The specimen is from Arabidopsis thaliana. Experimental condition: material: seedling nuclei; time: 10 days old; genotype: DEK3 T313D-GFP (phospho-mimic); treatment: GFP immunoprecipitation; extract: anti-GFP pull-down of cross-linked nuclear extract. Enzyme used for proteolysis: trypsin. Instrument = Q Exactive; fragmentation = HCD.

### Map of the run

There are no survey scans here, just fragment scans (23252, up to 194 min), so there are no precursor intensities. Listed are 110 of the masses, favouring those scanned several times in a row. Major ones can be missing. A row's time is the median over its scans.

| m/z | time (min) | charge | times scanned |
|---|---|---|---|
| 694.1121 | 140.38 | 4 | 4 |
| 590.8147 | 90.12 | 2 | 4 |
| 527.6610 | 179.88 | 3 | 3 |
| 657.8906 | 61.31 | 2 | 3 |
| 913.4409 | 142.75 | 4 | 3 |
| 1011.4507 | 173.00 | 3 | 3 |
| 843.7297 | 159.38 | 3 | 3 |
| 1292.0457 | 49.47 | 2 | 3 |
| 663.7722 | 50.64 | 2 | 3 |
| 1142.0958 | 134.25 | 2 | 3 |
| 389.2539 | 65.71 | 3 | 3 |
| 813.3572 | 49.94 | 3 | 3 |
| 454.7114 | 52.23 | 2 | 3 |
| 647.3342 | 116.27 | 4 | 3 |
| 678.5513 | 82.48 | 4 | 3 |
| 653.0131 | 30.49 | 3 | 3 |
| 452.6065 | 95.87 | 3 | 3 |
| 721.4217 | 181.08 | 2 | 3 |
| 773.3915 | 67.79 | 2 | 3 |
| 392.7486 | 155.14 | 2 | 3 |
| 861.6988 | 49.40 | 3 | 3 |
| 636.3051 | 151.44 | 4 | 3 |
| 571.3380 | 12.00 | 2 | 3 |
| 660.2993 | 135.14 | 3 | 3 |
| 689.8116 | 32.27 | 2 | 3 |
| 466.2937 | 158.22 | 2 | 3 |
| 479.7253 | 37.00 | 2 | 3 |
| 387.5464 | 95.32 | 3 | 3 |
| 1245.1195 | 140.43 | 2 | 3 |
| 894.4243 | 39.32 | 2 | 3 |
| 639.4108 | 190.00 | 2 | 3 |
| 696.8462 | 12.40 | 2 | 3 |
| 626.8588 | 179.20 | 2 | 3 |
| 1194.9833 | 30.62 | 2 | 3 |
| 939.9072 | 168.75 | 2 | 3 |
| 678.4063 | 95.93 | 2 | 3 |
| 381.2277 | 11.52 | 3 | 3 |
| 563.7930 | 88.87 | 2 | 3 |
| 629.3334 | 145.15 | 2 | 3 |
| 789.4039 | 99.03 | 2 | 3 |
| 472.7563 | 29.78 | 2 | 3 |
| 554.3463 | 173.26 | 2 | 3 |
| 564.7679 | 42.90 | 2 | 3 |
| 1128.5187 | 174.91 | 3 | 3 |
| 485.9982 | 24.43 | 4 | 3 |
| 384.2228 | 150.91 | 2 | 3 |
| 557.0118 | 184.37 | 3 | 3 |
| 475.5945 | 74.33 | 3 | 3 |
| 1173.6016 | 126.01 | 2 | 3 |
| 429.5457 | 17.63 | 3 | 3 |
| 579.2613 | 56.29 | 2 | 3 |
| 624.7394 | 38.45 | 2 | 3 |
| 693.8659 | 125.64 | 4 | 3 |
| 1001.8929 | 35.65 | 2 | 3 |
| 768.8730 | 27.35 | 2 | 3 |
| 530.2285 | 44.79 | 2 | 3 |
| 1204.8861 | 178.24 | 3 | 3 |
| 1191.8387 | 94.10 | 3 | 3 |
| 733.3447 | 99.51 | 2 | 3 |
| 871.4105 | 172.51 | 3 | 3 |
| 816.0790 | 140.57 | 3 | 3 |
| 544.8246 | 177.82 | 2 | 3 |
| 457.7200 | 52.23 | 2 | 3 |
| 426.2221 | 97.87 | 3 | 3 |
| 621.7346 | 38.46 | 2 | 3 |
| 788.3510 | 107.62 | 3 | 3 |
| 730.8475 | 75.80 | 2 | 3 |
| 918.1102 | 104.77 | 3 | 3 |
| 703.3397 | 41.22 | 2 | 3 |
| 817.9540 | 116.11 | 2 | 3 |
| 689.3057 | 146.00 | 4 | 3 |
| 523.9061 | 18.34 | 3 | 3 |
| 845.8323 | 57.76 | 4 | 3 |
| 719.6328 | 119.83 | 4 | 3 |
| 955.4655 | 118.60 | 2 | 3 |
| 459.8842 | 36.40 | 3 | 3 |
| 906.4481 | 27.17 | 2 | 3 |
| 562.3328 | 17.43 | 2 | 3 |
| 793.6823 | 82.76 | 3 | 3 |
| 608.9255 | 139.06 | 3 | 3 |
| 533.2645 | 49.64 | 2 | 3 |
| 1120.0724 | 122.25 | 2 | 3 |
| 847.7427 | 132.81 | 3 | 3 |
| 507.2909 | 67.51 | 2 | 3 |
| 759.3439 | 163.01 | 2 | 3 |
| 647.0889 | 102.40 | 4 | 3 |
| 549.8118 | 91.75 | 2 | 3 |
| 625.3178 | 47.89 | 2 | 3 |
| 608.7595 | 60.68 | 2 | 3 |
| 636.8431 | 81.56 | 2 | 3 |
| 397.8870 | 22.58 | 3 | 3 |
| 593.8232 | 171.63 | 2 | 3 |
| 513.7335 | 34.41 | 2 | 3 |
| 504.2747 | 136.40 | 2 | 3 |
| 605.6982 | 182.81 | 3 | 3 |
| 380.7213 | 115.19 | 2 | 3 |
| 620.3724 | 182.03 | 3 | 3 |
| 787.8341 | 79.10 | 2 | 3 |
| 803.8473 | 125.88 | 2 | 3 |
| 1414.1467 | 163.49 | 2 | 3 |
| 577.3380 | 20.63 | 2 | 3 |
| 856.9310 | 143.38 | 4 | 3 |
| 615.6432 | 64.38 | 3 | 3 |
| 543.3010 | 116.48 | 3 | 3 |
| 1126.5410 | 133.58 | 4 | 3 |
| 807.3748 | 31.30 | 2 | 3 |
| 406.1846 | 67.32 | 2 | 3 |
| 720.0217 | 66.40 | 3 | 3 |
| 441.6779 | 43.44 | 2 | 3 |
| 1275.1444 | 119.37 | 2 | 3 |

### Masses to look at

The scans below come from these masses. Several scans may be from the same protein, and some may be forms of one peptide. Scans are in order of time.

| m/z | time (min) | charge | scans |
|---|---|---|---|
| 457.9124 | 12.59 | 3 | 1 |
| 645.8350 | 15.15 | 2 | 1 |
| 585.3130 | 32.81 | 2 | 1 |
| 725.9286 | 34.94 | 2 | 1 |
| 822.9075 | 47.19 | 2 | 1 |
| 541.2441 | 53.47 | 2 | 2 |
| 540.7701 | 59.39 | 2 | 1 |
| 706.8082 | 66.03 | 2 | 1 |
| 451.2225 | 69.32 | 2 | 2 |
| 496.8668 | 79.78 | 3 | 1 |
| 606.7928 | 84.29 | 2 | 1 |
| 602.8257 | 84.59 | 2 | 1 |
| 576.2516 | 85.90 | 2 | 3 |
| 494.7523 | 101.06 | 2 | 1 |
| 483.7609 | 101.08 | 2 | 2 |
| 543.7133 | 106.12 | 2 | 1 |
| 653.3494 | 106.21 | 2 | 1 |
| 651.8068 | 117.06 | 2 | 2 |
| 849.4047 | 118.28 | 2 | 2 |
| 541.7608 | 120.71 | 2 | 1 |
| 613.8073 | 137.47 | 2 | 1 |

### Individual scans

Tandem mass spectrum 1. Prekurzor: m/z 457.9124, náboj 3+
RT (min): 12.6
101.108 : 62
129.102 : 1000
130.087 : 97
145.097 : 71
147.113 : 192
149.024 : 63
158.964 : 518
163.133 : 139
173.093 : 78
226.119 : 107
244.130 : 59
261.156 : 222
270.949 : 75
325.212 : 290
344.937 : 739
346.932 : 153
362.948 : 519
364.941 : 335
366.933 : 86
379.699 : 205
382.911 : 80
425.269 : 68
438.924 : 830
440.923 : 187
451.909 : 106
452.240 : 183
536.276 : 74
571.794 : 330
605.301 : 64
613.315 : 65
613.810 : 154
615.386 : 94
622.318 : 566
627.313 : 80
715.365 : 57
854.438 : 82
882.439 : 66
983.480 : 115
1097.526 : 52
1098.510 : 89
Matched peaks: [(101.108, "a1"), (129.102, "y1-H2O"), (130.087, "y1-NH3"), (147.113, "y1"), (244.130, "y2-NH3"), (261.156, "y2"), (451.909, "precursor-H2O^3+"), (452.240, "precursor-NH3^3+"), (536.276, "y9^2+"), (571.794, "y10^2+"), (613.315, "b11^2+"), (613.810, "y11-NH3^2+"), (622.318, "y11^2+"), (715.365, "y6"), (854.438, "y7-NH3"), (983.480, "y8-NH3")]
Call: KTAAERPVEENK (prob. 99%)

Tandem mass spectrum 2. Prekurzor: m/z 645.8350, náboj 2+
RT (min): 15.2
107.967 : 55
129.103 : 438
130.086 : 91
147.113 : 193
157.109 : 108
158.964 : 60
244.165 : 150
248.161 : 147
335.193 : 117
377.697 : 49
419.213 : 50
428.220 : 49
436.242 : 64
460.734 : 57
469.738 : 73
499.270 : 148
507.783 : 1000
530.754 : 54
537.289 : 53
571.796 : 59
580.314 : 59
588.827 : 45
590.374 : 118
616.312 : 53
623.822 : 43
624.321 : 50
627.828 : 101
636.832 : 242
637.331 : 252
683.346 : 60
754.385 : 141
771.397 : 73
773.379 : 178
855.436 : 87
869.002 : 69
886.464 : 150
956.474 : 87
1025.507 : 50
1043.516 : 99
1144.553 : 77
Matched peaks: [(129.103, "y1-H2O"), (130.086, "y1-NH3"), (147.113, "y1"), (248.161, "y2"), (335.193, "y3"), (377.697, "b8^2+"), (419.213, "y4-NH3"), (428.220, "b9^2+"), (436.242, "y4"), (469.738, "b10-H2O^2+"), (537.289, "y5"), (636.832, "precursor-H2O^2+"), (637.331, "precursor-NH3^2+"), (683.346, "b7"), (754.385, "b8"), (855.436, "b9"), (956.474, "b10"), (1025.507, "b11-H2O"), (1043.516, "b11"), (1144.553, "b12")]
Call: RPASEAAATTSTK (prob. 99%)

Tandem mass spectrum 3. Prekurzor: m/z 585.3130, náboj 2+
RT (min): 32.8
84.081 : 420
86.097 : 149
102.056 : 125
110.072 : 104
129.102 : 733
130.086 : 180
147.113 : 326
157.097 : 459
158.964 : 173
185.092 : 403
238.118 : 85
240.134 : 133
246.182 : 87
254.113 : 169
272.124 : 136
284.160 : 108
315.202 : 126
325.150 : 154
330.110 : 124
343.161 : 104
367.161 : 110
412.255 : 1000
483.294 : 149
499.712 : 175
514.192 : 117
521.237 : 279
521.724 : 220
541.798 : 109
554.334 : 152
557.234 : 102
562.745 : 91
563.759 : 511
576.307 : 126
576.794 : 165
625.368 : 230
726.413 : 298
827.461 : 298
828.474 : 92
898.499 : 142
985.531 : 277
Matched peaks: [(84.081, "imm(K-NH3)"), (129.102, "y1-H2O"), (130.086, "y1-NH3"), (147.113, "y1"), (157.097, "a2"), (185.092, "b2"), (240.134, "int(AAP)"), (254.113, "b3-H2O"), (272.124, "b3"), (315.202, "y3"), (325.150, "b4-H2O"), (343.161, "b4"), (412.255, "y4"), (483.294, "y5"), (541.798, "y12^2+"), (554.334, "y6"), (576.307, "precursor-H2O^2+"), (576.794, "precursor-NH3^2+"), (625.368, "y7"), (726.413, "y8"), (827.461, "y9"), (898.499, "y10"), (985.531, "y11")]
Call: SPSATTAAAPPAK (prob. 99%)

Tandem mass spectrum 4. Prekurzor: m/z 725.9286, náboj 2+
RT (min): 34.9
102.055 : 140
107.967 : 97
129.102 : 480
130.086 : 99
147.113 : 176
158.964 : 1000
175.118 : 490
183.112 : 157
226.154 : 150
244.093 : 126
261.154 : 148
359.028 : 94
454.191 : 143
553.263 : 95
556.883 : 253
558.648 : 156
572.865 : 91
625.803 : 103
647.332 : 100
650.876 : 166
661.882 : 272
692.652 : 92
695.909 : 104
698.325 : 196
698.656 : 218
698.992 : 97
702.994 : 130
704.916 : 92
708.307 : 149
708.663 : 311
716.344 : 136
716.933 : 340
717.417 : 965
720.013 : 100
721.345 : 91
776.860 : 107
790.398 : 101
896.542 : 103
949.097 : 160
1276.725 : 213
Matched peaks: [(102.055, "imm(E)"), (175.118, "y1"), (226.154, "b2"), (661.882, "y12^2+"), (716.933, "precursor-H2O^2+"), (717.417, "precursor-NH3^2+"), (896.542, "y8"), (1276.725, "b12")]
Call: KPTVEVAAQPVRR (prob. 90%)

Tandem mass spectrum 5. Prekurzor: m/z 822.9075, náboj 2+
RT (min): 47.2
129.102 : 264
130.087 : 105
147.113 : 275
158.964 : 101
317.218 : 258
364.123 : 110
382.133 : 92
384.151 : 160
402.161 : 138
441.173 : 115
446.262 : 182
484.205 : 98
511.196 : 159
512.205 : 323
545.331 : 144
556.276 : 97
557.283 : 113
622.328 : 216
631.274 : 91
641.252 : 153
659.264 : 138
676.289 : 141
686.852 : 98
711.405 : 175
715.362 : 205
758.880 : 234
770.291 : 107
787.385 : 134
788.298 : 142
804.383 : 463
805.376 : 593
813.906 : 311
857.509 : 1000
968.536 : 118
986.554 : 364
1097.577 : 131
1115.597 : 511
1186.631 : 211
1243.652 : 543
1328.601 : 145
Matched peaks: [(129.102, "y1-H2O"), (130.087, "y1-NH3"), (147.113, "y1"), (317.218, "y3"), (384.151, "b5-H2O"), (402.161, "b5"), (441.173, "b6-H2O"), (446.262, "y4"), (512.205, "b7-H2O"), (545.331, "y5"), (622.328, "y12^2+"), (641.252, "b8-H2O"), (659.264, "b8"), (686.852, "y13^2+"), (715.362, "y14^2+"), (758.880, "y15^2+"), (770.291, "b9-H2O"), (787.385, "y16^2+"), (788.298, "b9"), (813.906, "precursor-H2O^2+"), (857.509, "y8"), (968.536, "y9-H2O"), (986.554, "y9"), (1097.577, "y10-H2O"), (1115.597, "y10"), (1186.631, "y11"), (1243.652, "y12"), (1328.601, "b14")]
Call: AGSGEGAEEPSKVEGLK (prob. 99%)

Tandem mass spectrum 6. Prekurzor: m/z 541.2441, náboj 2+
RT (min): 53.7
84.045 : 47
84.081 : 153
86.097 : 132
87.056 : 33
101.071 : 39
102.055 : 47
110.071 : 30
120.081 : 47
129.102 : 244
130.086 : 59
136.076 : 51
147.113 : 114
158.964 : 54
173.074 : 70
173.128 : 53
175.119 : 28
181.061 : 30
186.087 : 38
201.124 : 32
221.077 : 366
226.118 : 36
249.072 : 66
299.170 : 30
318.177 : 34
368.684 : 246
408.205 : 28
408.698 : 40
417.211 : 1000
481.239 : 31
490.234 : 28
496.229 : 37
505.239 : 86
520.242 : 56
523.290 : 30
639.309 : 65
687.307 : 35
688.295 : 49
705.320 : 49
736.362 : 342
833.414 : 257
Matched peaks: [(84.081, "imm(K-NH3)"), (87.056, "imm(N)"), (129.102, "y1-H2O"), (130.086, "y1-NH3"), (136.076, "imm(Y)"), (147.113, "y1"), (221.077, "a2"), (249.072, "b2"), (318.177, "y3"), (368.684, "y7^2+"), (408.205, "y8-H2O^2+"), (408.698, "y8-NH3^2+"), (417.211, "y8^2+"), (481.239, "y4"), (639.309, "y6"), (736.362, "y7"), (833.414, "y8")]
Call: C[+45.9877]VPPGTYGNK (prob. 90%)

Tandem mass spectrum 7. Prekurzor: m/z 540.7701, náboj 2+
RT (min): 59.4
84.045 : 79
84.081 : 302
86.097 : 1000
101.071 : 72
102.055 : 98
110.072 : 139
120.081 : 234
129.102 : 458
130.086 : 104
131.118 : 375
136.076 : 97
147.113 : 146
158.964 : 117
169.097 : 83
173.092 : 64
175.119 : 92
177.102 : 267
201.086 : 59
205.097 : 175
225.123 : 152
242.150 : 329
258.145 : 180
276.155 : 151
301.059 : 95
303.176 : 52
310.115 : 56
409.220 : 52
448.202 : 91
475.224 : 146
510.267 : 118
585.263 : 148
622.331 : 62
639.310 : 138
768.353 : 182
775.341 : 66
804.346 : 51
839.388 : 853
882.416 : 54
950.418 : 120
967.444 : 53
Matched peaks: [(84.045, "imm(E-H2O)"), (86.097, "imm(L/I)"), (101.071, "imm(Q)"), (102.055, "imm(E)"), (120.081, "imm(F)"), (173.092, "int(AE-CO)"), (175.119, "y1"), (201.086, "int(AE)"), (225.123, "b2-NH3"), (242.150, "b2"), (409.220, "y3"), (475.224, "y8-H2O^2+"), (510.267, "y4"), (639.310, "y5"), (768.353, "y6"), (839.388, "y7"), (950.418, "y8-NH3"), (967.444, "y8")]
Call: LQAEETFSR (prob. 99%)

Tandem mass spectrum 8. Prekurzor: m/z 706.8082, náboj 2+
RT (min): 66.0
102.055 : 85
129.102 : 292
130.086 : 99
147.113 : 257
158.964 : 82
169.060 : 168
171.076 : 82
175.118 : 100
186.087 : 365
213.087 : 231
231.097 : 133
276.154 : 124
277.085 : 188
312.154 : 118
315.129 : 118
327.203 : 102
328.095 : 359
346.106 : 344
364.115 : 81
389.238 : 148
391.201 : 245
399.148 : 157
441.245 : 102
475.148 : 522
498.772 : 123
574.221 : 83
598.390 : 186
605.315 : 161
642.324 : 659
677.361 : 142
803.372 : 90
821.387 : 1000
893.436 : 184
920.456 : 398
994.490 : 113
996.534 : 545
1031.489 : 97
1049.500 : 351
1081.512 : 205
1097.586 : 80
Matched peaks: [(102.055, "a1"), (129.102, "y1-H2O"), (130.086, "y1-NH3"), (147.113, "y1"), (276.154, "y2"), (277.085, "int(M[Oxidation]E)"), (346.106, "b3-H2O"), (364.115, "b3"), (389.238, "y3"), (475.148, "b4-H2O"), (574.221, "b5-H2O"), (605.315, "y5"), (803.372, "y7-H2O"), (821.387, "y7"), (920.456, "y8"), (1031.489, "y9-H2O"), (1049.500, "y9")]
Call: ESM[Oxidation]EVDTSELEK (prob. 99%)

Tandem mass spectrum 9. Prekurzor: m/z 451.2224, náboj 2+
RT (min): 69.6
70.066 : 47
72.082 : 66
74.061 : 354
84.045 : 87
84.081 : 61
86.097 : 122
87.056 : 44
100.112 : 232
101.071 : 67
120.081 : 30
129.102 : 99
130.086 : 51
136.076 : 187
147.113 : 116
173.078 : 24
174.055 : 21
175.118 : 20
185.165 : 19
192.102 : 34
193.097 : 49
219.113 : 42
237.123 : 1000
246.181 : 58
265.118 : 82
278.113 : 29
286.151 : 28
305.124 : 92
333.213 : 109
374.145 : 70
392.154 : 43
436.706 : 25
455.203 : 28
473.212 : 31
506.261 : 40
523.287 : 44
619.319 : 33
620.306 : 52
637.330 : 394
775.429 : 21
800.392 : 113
Matched peaks: [(72.082, "imm(V)"), (74.061, "a1"), (84.081, "imm(K-NH3)"), (87.056, "imm(N)"), (129.102, "y1-H2O"), (130.086, "y1-NH3"), (136.076, "imm(Y)"), (147.113, "y1"), (237.123, "a2"), (246.181, "y2"), (265.118, "b2"), (278.113, "int(YN)"), (392.154, "int(NYN)"), (506.261, "y4-NH3"), (523.287, "y4"), (620.306, "y5-NH3"), (637.330, "y5"), (800.392, "y6")]
Call: TYNYNVK (prob. 98%)

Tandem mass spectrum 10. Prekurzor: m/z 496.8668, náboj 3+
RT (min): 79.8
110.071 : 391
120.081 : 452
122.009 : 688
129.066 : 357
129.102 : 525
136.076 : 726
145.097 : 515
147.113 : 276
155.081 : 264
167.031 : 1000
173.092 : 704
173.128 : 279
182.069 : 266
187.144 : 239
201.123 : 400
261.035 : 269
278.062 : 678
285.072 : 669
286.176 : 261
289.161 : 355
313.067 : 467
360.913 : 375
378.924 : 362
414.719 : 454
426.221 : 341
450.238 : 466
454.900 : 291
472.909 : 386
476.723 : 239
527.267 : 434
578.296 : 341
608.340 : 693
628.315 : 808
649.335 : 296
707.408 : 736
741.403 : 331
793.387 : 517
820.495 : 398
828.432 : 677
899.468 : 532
Matched peaks: [(110.071, "imm(H)"), (122.009, "a1"), (136.076, "imm(Y)"), (261.035, "b2-NH3"), (278.062, "b2"), (289.161, "y3"), (414.719, "y8^2+"), (426.221, "y4"), (450.238, "y9^2+"), (527.267, "y5"), (628.315, "y6"), (741.403, "y7"), (828.432, "y8"), (899.468, "y9")]
Call: C[+45.9877]QC[+45.9877]YASLTTHGGR (prob. 90%)

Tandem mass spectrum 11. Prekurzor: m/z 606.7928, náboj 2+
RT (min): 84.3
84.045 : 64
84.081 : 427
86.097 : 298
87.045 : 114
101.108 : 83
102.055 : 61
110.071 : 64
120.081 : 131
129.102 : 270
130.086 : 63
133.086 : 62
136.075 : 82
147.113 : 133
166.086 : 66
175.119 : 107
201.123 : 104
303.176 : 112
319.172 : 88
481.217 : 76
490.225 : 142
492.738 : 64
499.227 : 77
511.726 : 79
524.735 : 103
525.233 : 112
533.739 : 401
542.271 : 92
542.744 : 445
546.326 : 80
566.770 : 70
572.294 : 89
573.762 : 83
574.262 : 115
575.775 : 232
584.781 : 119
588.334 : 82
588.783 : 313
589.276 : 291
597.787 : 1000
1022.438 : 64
Matched peaks: [(84.045, "imm(E-H2O)"), (84.081, "imm(K-NH3)"), (86.097, "imm(L/I)"), (101.108, "imm(K)"), (102.055, "a1"), (129.102, "y1-H2O"), (130.086, "y1-NH3"), (147.113, "y1"), (201.123, "a2"), (492.738, "y9^2+"), (542.271, "y10^2+"), (546.326, "y5"), (597.787, "precursor-H2O^2+")]
Call: EVATLDALQSK, carrying a calcium ion in place of two protons (+37.947 Da) at an undetermined site (prob. 40%)

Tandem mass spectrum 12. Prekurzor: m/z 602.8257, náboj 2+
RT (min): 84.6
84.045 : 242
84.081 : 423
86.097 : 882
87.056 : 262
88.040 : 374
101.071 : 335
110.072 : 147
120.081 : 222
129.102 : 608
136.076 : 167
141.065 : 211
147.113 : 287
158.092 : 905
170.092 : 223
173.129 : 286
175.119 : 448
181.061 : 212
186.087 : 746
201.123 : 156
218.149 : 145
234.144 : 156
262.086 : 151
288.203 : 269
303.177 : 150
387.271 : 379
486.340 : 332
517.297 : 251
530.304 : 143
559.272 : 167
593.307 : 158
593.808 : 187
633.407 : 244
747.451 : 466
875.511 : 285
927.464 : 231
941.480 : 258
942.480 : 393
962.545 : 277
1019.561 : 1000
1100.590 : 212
Matched peaks: [(84.045, "imm(Q-NH3)"), (86.097, "imm(L/I)"), (87.056, "a1"), (101.071, "imm(Q)"), (120.081, "imm(F)"), (158.092, "a2"), (175.119, "y1"), (186.087, "b2"), (288.203, "y2"), (387.271, "y3"), (486.340, "y4"), (633.407, "y5"), (747.451, "y6"), (875.511, "y7"), (962.545, "y8"), (1019.561, "y9")]
Call: NAGSQNFVVLR (prob. 99%)

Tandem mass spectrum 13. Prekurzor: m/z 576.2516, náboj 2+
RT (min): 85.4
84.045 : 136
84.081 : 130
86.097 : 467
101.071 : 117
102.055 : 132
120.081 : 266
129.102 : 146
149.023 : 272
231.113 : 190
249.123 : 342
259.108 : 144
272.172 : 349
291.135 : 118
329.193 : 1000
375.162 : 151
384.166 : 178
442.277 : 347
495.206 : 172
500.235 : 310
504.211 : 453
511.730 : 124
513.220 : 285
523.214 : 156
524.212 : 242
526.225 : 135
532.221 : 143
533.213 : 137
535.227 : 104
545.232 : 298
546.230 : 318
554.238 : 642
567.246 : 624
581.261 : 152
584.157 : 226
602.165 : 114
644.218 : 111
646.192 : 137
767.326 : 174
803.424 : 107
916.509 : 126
Matched peaks: none made
Call: unknown

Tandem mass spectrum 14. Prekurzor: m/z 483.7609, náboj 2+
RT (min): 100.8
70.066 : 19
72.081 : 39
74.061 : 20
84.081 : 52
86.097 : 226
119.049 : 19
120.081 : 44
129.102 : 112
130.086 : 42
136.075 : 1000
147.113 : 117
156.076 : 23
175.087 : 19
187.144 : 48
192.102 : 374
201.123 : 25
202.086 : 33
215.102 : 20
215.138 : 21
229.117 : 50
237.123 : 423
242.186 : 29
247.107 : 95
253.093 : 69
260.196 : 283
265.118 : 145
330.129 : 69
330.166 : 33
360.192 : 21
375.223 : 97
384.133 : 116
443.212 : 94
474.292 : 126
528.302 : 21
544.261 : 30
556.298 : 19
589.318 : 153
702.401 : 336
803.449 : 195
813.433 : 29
Matched peaks: [(72.081, "imm(V)"), (74.061, "imm(T)"), (84.081, "imm(K-NH3)"), (86.097, "imm(L/I)"), (129.102, "y1-H2O"), (130.086, "y1-NH3"), (136.075, "imm(Y)"), (147.113, "y1"), (187.144, "int(TL-CO)"), (201.123, "int(LD-CO)"), (215.102, "int(DV)"), (215.138, "int(TL)"), (229.117, "int(LD)"), (237.123, "a2"), (242.186, "y2-H2O"), (247.107, "b2-H2O"), (260.196, "y2"), (265.118, "b2"), (330.129, "int(DVD)"), (330.166, "int(TLD)"), (360.192, "b3-H2O"), (375.223, "y3"), (443.212, "int(LDVD)"), (474.292, "y4"), (589.318, "y5"), (702.401, "y6"), (803.449, "y7")]
Call: YTLDVDLK (prob. 99%)

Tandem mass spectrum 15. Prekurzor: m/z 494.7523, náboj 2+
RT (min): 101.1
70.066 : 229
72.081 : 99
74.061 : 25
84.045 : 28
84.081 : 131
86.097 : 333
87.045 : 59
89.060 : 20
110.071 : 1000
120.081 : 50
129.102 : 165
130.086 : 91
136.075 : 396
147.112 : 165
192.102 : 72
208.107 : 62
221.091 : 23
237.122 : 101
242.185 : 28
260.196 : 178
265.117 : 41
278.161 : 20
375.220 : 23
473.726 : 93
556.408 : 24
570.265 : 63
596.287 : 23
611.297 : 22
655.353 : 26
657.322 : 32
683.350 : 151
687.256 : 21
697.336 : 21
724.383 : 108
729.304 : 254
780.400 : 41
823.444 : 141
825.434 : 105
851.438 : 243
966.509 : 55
Compared with scan 14, this peptide measures about 21.98 Da heavier. The peaks in common include that scan's b2, y1, y2 and y3. Moved by the same mass: scan 14's y5 to 611.297, y6 to 724.383, y7 to 825.434.
Matched peaks: [(72.081, "imm(V)"), (74.061, "imm(T)"), (84.081, "imm(K-NH3)"), (86.097, "imm(L/I)"), (129.102, "y1-H2O"), (130.086, "y1-NH3"), (136.075, "imm(Y)"), (147.112, "y1"), (237.122, "a2"), (242.185, "y2-H2O"), (260.196, "y2"), (265.117, "b2"), (375.220, "y3"), (611.297, "y5"), (724.383, "y6"), (729.304, "b6"), (825.434, "y7")]
Call: YTLDVDLK with a sodium ion in place of a proton (+21.982 Da); the site is not settled (prob. 90%)

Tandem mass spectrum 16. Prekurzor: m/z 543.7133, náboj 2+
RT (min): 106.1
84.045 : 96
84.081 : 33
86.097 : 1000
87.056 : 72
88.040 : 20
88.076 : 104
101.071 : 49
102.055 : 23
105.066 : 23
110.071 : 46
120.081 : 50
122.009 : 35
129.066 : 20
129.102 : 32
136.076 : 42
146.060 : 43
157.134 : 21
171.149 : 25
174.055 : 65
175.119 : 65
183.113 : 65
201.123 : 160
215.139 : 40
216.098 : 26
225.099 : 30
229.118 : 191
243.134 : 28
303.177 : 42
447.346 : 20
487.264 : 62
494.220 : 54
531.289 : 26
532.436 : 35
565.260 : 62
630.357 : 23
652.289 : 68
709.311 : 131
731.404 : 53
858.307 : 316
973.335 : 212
Matched peaks: [(86.097, "imm(L/I)"), (88.040, "imm(D)"), (175.119, "y1"), (201.123, "a2"), (216.098, "int(GSA)"), (229.118, "b2"), (494.220, "y4"), (565.260, "y5"), (652.289, "y6"), (709.311, "y7"), (858.307, "y8"), (973.335, "y9")]
Call: IDC[+45.9877]GSAC[+45.9877]VAR (prob. 90%)

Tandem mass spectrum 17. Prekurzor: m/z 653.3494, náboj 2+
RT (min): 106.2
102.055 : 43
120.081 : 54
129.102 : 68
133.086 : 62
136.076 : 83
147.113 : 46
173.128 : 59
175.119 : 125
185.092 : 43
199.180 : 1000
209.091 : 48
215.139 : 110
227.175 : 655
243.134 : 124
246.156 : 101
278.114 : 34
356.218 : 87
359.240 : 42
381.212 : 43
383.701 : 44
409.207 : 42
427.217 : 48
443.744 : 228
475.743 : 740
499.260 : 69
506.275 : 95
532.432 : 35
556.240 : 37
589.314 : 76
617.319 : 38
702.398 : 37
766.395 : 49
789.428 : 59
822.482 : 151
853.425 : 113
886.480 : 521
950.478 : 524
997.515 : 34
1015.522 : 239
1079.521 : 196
Matched peaks: none made
Call: none found

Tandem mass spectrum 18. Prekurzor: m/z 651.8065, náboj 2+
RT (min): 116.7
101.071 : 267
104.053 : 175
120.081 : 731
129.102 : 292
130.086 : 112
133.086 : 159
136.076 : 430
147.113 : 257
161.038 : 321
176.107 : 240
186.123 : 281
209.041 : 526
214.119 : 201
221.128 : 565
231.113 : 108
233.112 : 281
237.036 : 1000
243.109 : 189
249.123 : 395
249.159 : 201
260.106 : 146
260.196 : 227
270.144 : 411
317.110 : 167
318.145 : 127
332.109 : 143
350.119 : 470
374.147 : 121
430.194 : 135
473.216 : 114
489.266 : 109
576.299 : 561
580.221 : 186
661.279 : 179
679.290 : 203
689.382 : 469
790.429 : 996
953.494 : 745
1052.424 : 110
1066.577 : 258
Matched peaks: [(129.102, "y1-H2O"), (130.086, "y1-NH3"), (136.076, "imm(Y)"), (147.113, "y1"), (209.041, "a2"), (237.036, "b2"), (260.196, "y2"), (317.110, "int(SND)"), (332.109, "b3-H2O"), (350.119, "b3"), (430.194, "int(ISND)"), (489.266, "y4"), (576.299, "y5"), (689.382, "y6"), (790.429, "y7"), (953.494, "y8"), (1066.577, "y9")]
Call: SC[+45.9877]LYTISNDIK (prob. 90%)

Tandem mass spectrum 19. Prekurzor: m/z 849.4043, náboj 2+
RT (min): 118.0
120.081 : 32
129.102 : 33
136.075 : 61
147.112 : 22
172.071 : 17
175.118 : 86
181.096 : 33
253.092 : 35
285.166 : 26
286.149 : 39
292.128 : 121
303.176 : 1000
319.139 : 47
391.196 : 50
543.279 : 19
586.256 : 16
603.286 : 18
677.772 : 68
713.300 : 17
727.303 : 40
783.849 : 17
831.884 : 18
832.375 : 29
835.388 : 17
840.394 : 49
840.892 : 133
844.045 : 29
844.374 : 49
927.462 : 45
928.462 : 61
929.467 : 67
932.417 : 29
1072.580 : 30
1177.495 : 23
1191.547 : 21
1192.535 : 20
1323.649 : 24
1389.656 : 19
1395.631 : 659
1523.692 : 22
Matched peaks: none made
Call: unidentified

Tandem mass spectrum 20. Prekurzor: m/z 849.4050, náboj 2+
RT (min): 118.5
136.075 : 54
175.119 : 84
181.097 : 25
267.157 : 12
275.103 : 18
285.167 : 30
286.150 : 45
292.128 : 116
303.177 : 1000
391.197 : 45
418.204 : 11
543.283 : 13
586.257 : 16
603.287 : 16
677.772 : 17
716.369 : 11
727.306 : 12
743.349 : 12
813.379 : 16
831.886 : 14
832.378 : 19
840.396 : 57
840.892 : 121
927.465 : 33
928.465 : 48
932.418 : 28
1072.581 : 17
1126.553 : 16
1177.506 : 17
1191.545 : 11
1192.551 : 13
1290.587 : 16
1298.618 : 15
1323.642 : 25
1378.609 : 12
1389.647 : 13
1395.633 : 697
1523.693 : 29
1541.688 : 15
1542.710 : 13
Matched peaks: none made
Call: unknown

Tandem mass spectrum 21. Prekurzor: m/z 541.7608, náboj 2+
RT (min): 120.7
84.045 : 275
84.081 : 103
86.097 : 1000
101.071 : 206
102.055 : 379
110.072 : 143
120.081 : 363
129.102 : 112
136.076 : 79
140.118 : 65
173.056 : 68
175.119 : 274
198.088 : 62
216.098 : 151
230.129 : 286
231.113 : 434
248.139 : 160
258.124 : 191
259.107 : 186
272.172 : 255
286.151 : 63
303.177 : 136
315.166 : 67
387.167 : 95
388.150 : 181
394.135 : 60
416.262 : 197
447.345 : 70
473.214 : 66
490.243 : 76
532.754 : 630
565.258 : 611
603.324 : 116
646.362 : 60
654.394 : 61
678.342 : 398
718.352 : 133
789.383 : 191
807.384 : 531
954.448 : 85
Matched peaks: [(84.045, "imm(E-H2O)"), (86.097, "imm(L/I)"), (101.071, "a1"), (102.055, "imm(E)"), (120.081, "imm(F)"), (175.119, "y1"), (248.139, "a2"), (258.124, "b2-H2O"), (259.107, "b2-NH3"), (286.151, "y2-NH3"), (303.177, "y2"), (387.167, "b3-H2O"), (388.150, "b3-NH3"), (416.262, "y3"), (532.754, "precursor-H2O^2+"), (565.258, "y4"), (678.342, "y5"), (807.384, "y6"), (954.448, "y7")]
Call: QFELC[+45.9877]LQR (prob. 90%)

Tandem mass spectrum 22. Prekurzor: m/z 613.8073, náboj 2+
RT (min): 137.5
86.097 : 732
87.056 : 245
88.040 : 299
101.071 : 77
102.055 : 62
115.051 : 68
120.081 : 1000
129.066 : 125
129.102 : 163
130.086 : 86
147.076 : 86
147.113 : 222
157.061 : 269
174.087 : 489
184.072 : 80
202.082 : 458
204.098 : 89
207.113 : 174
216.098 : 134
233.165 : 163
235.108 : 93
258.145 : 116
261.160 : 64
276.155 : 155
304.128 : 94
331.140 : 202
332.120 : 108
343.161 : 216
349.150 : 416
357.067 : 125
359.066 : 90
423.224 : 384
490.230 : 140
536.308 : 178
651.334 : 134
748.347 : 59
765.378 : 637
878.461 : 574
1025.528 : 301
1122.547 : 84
Matched peaks: none made
Call: not identified

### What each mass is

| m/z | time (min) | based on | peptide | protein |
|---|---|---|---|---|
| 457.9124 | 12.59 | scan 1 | KTAAERPVEENK | At1g07790 |
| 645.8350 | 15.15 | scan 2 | RPASEAAATTSTK | At1g61730 |
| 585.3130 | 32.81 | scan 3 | SPSATTAAAPPAK | At1g61730 |
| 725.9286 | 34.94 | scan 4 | KPTVEVAAQPVRR | At1g48610 |
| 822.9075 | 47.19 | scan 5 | AGSGEGAEEPSKVEGLK | MBD10 |
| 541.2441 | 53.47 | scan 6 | C[+45.9877]VPPGTYGNK | GASA14 (or a close relative) |
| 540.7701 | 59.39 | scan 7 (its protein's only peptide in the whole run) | LQAEETFSR | hypothetical protein (A0A7G2EWN5) (rests on one peptide) |
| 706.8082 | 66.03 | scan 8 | ESM[Oxidation]EVDTSELEK | MBD10 |
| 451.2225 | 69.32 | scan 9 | TYNYNVK | GW domain-containing protein (A0A178U819) |
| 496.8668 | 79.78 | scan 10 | C[+45.9877]QC[+45.9877]YASLTTHGGR | GASA1 |
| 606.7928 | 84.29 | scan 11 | EVATLDALQSK, carrying a calcium ion in place of two protons (+37.947 Da) at an undetermined site (only a guess) | RPL27C, if the peptide is right |
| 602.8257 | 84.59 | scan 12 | NAGSQNFVVLR | RAP74 |
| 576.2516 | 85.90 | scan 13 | no label | - |
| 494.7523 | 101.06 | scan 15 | YTLDVDLK and a sodium ion in place of a proton (+21.982 Da), position not fixed by the fragments | RPL27C (or a close relative) |
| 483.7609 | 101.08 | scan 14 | YTLDVDLK | RPL27C (or a close relative) |
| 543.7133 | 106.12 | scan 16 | IDC[+45.9877]GSAC[+45.9877]VAR | GASA1 |
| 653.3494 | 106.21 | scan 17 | no label | - |
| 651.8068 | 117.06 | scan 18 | SC[+45.9877]LYTISNDIK | rpl20 |
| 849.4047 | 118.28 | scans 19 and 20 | no label | - |
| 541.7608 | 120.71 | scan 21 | QFELC[+45.9877]LQR | GEBPL |
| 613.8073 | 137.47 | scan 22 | no label | - |

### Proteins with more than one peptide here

- Scans 2 and 3: 2 peptides of Probable transcription factor At1g61730 (At1g61730, Q9SYA9). These scans cover residues 49-61 and 128-140 of its 376 residues.
- Scans 5 and 8: 2 peptides of Methyl-CpG-binding domain-containing protein 10 (MBD10, Q9XI36). These scans cover residues 213-224 and 226-242 of its 384 residues.
- Scans 10 and 16: 2 peptides of Gibberellin-regulated protein 1 (GASA1, P46689). These scans cover residues 38-47 and 82-94 of its 98 residues.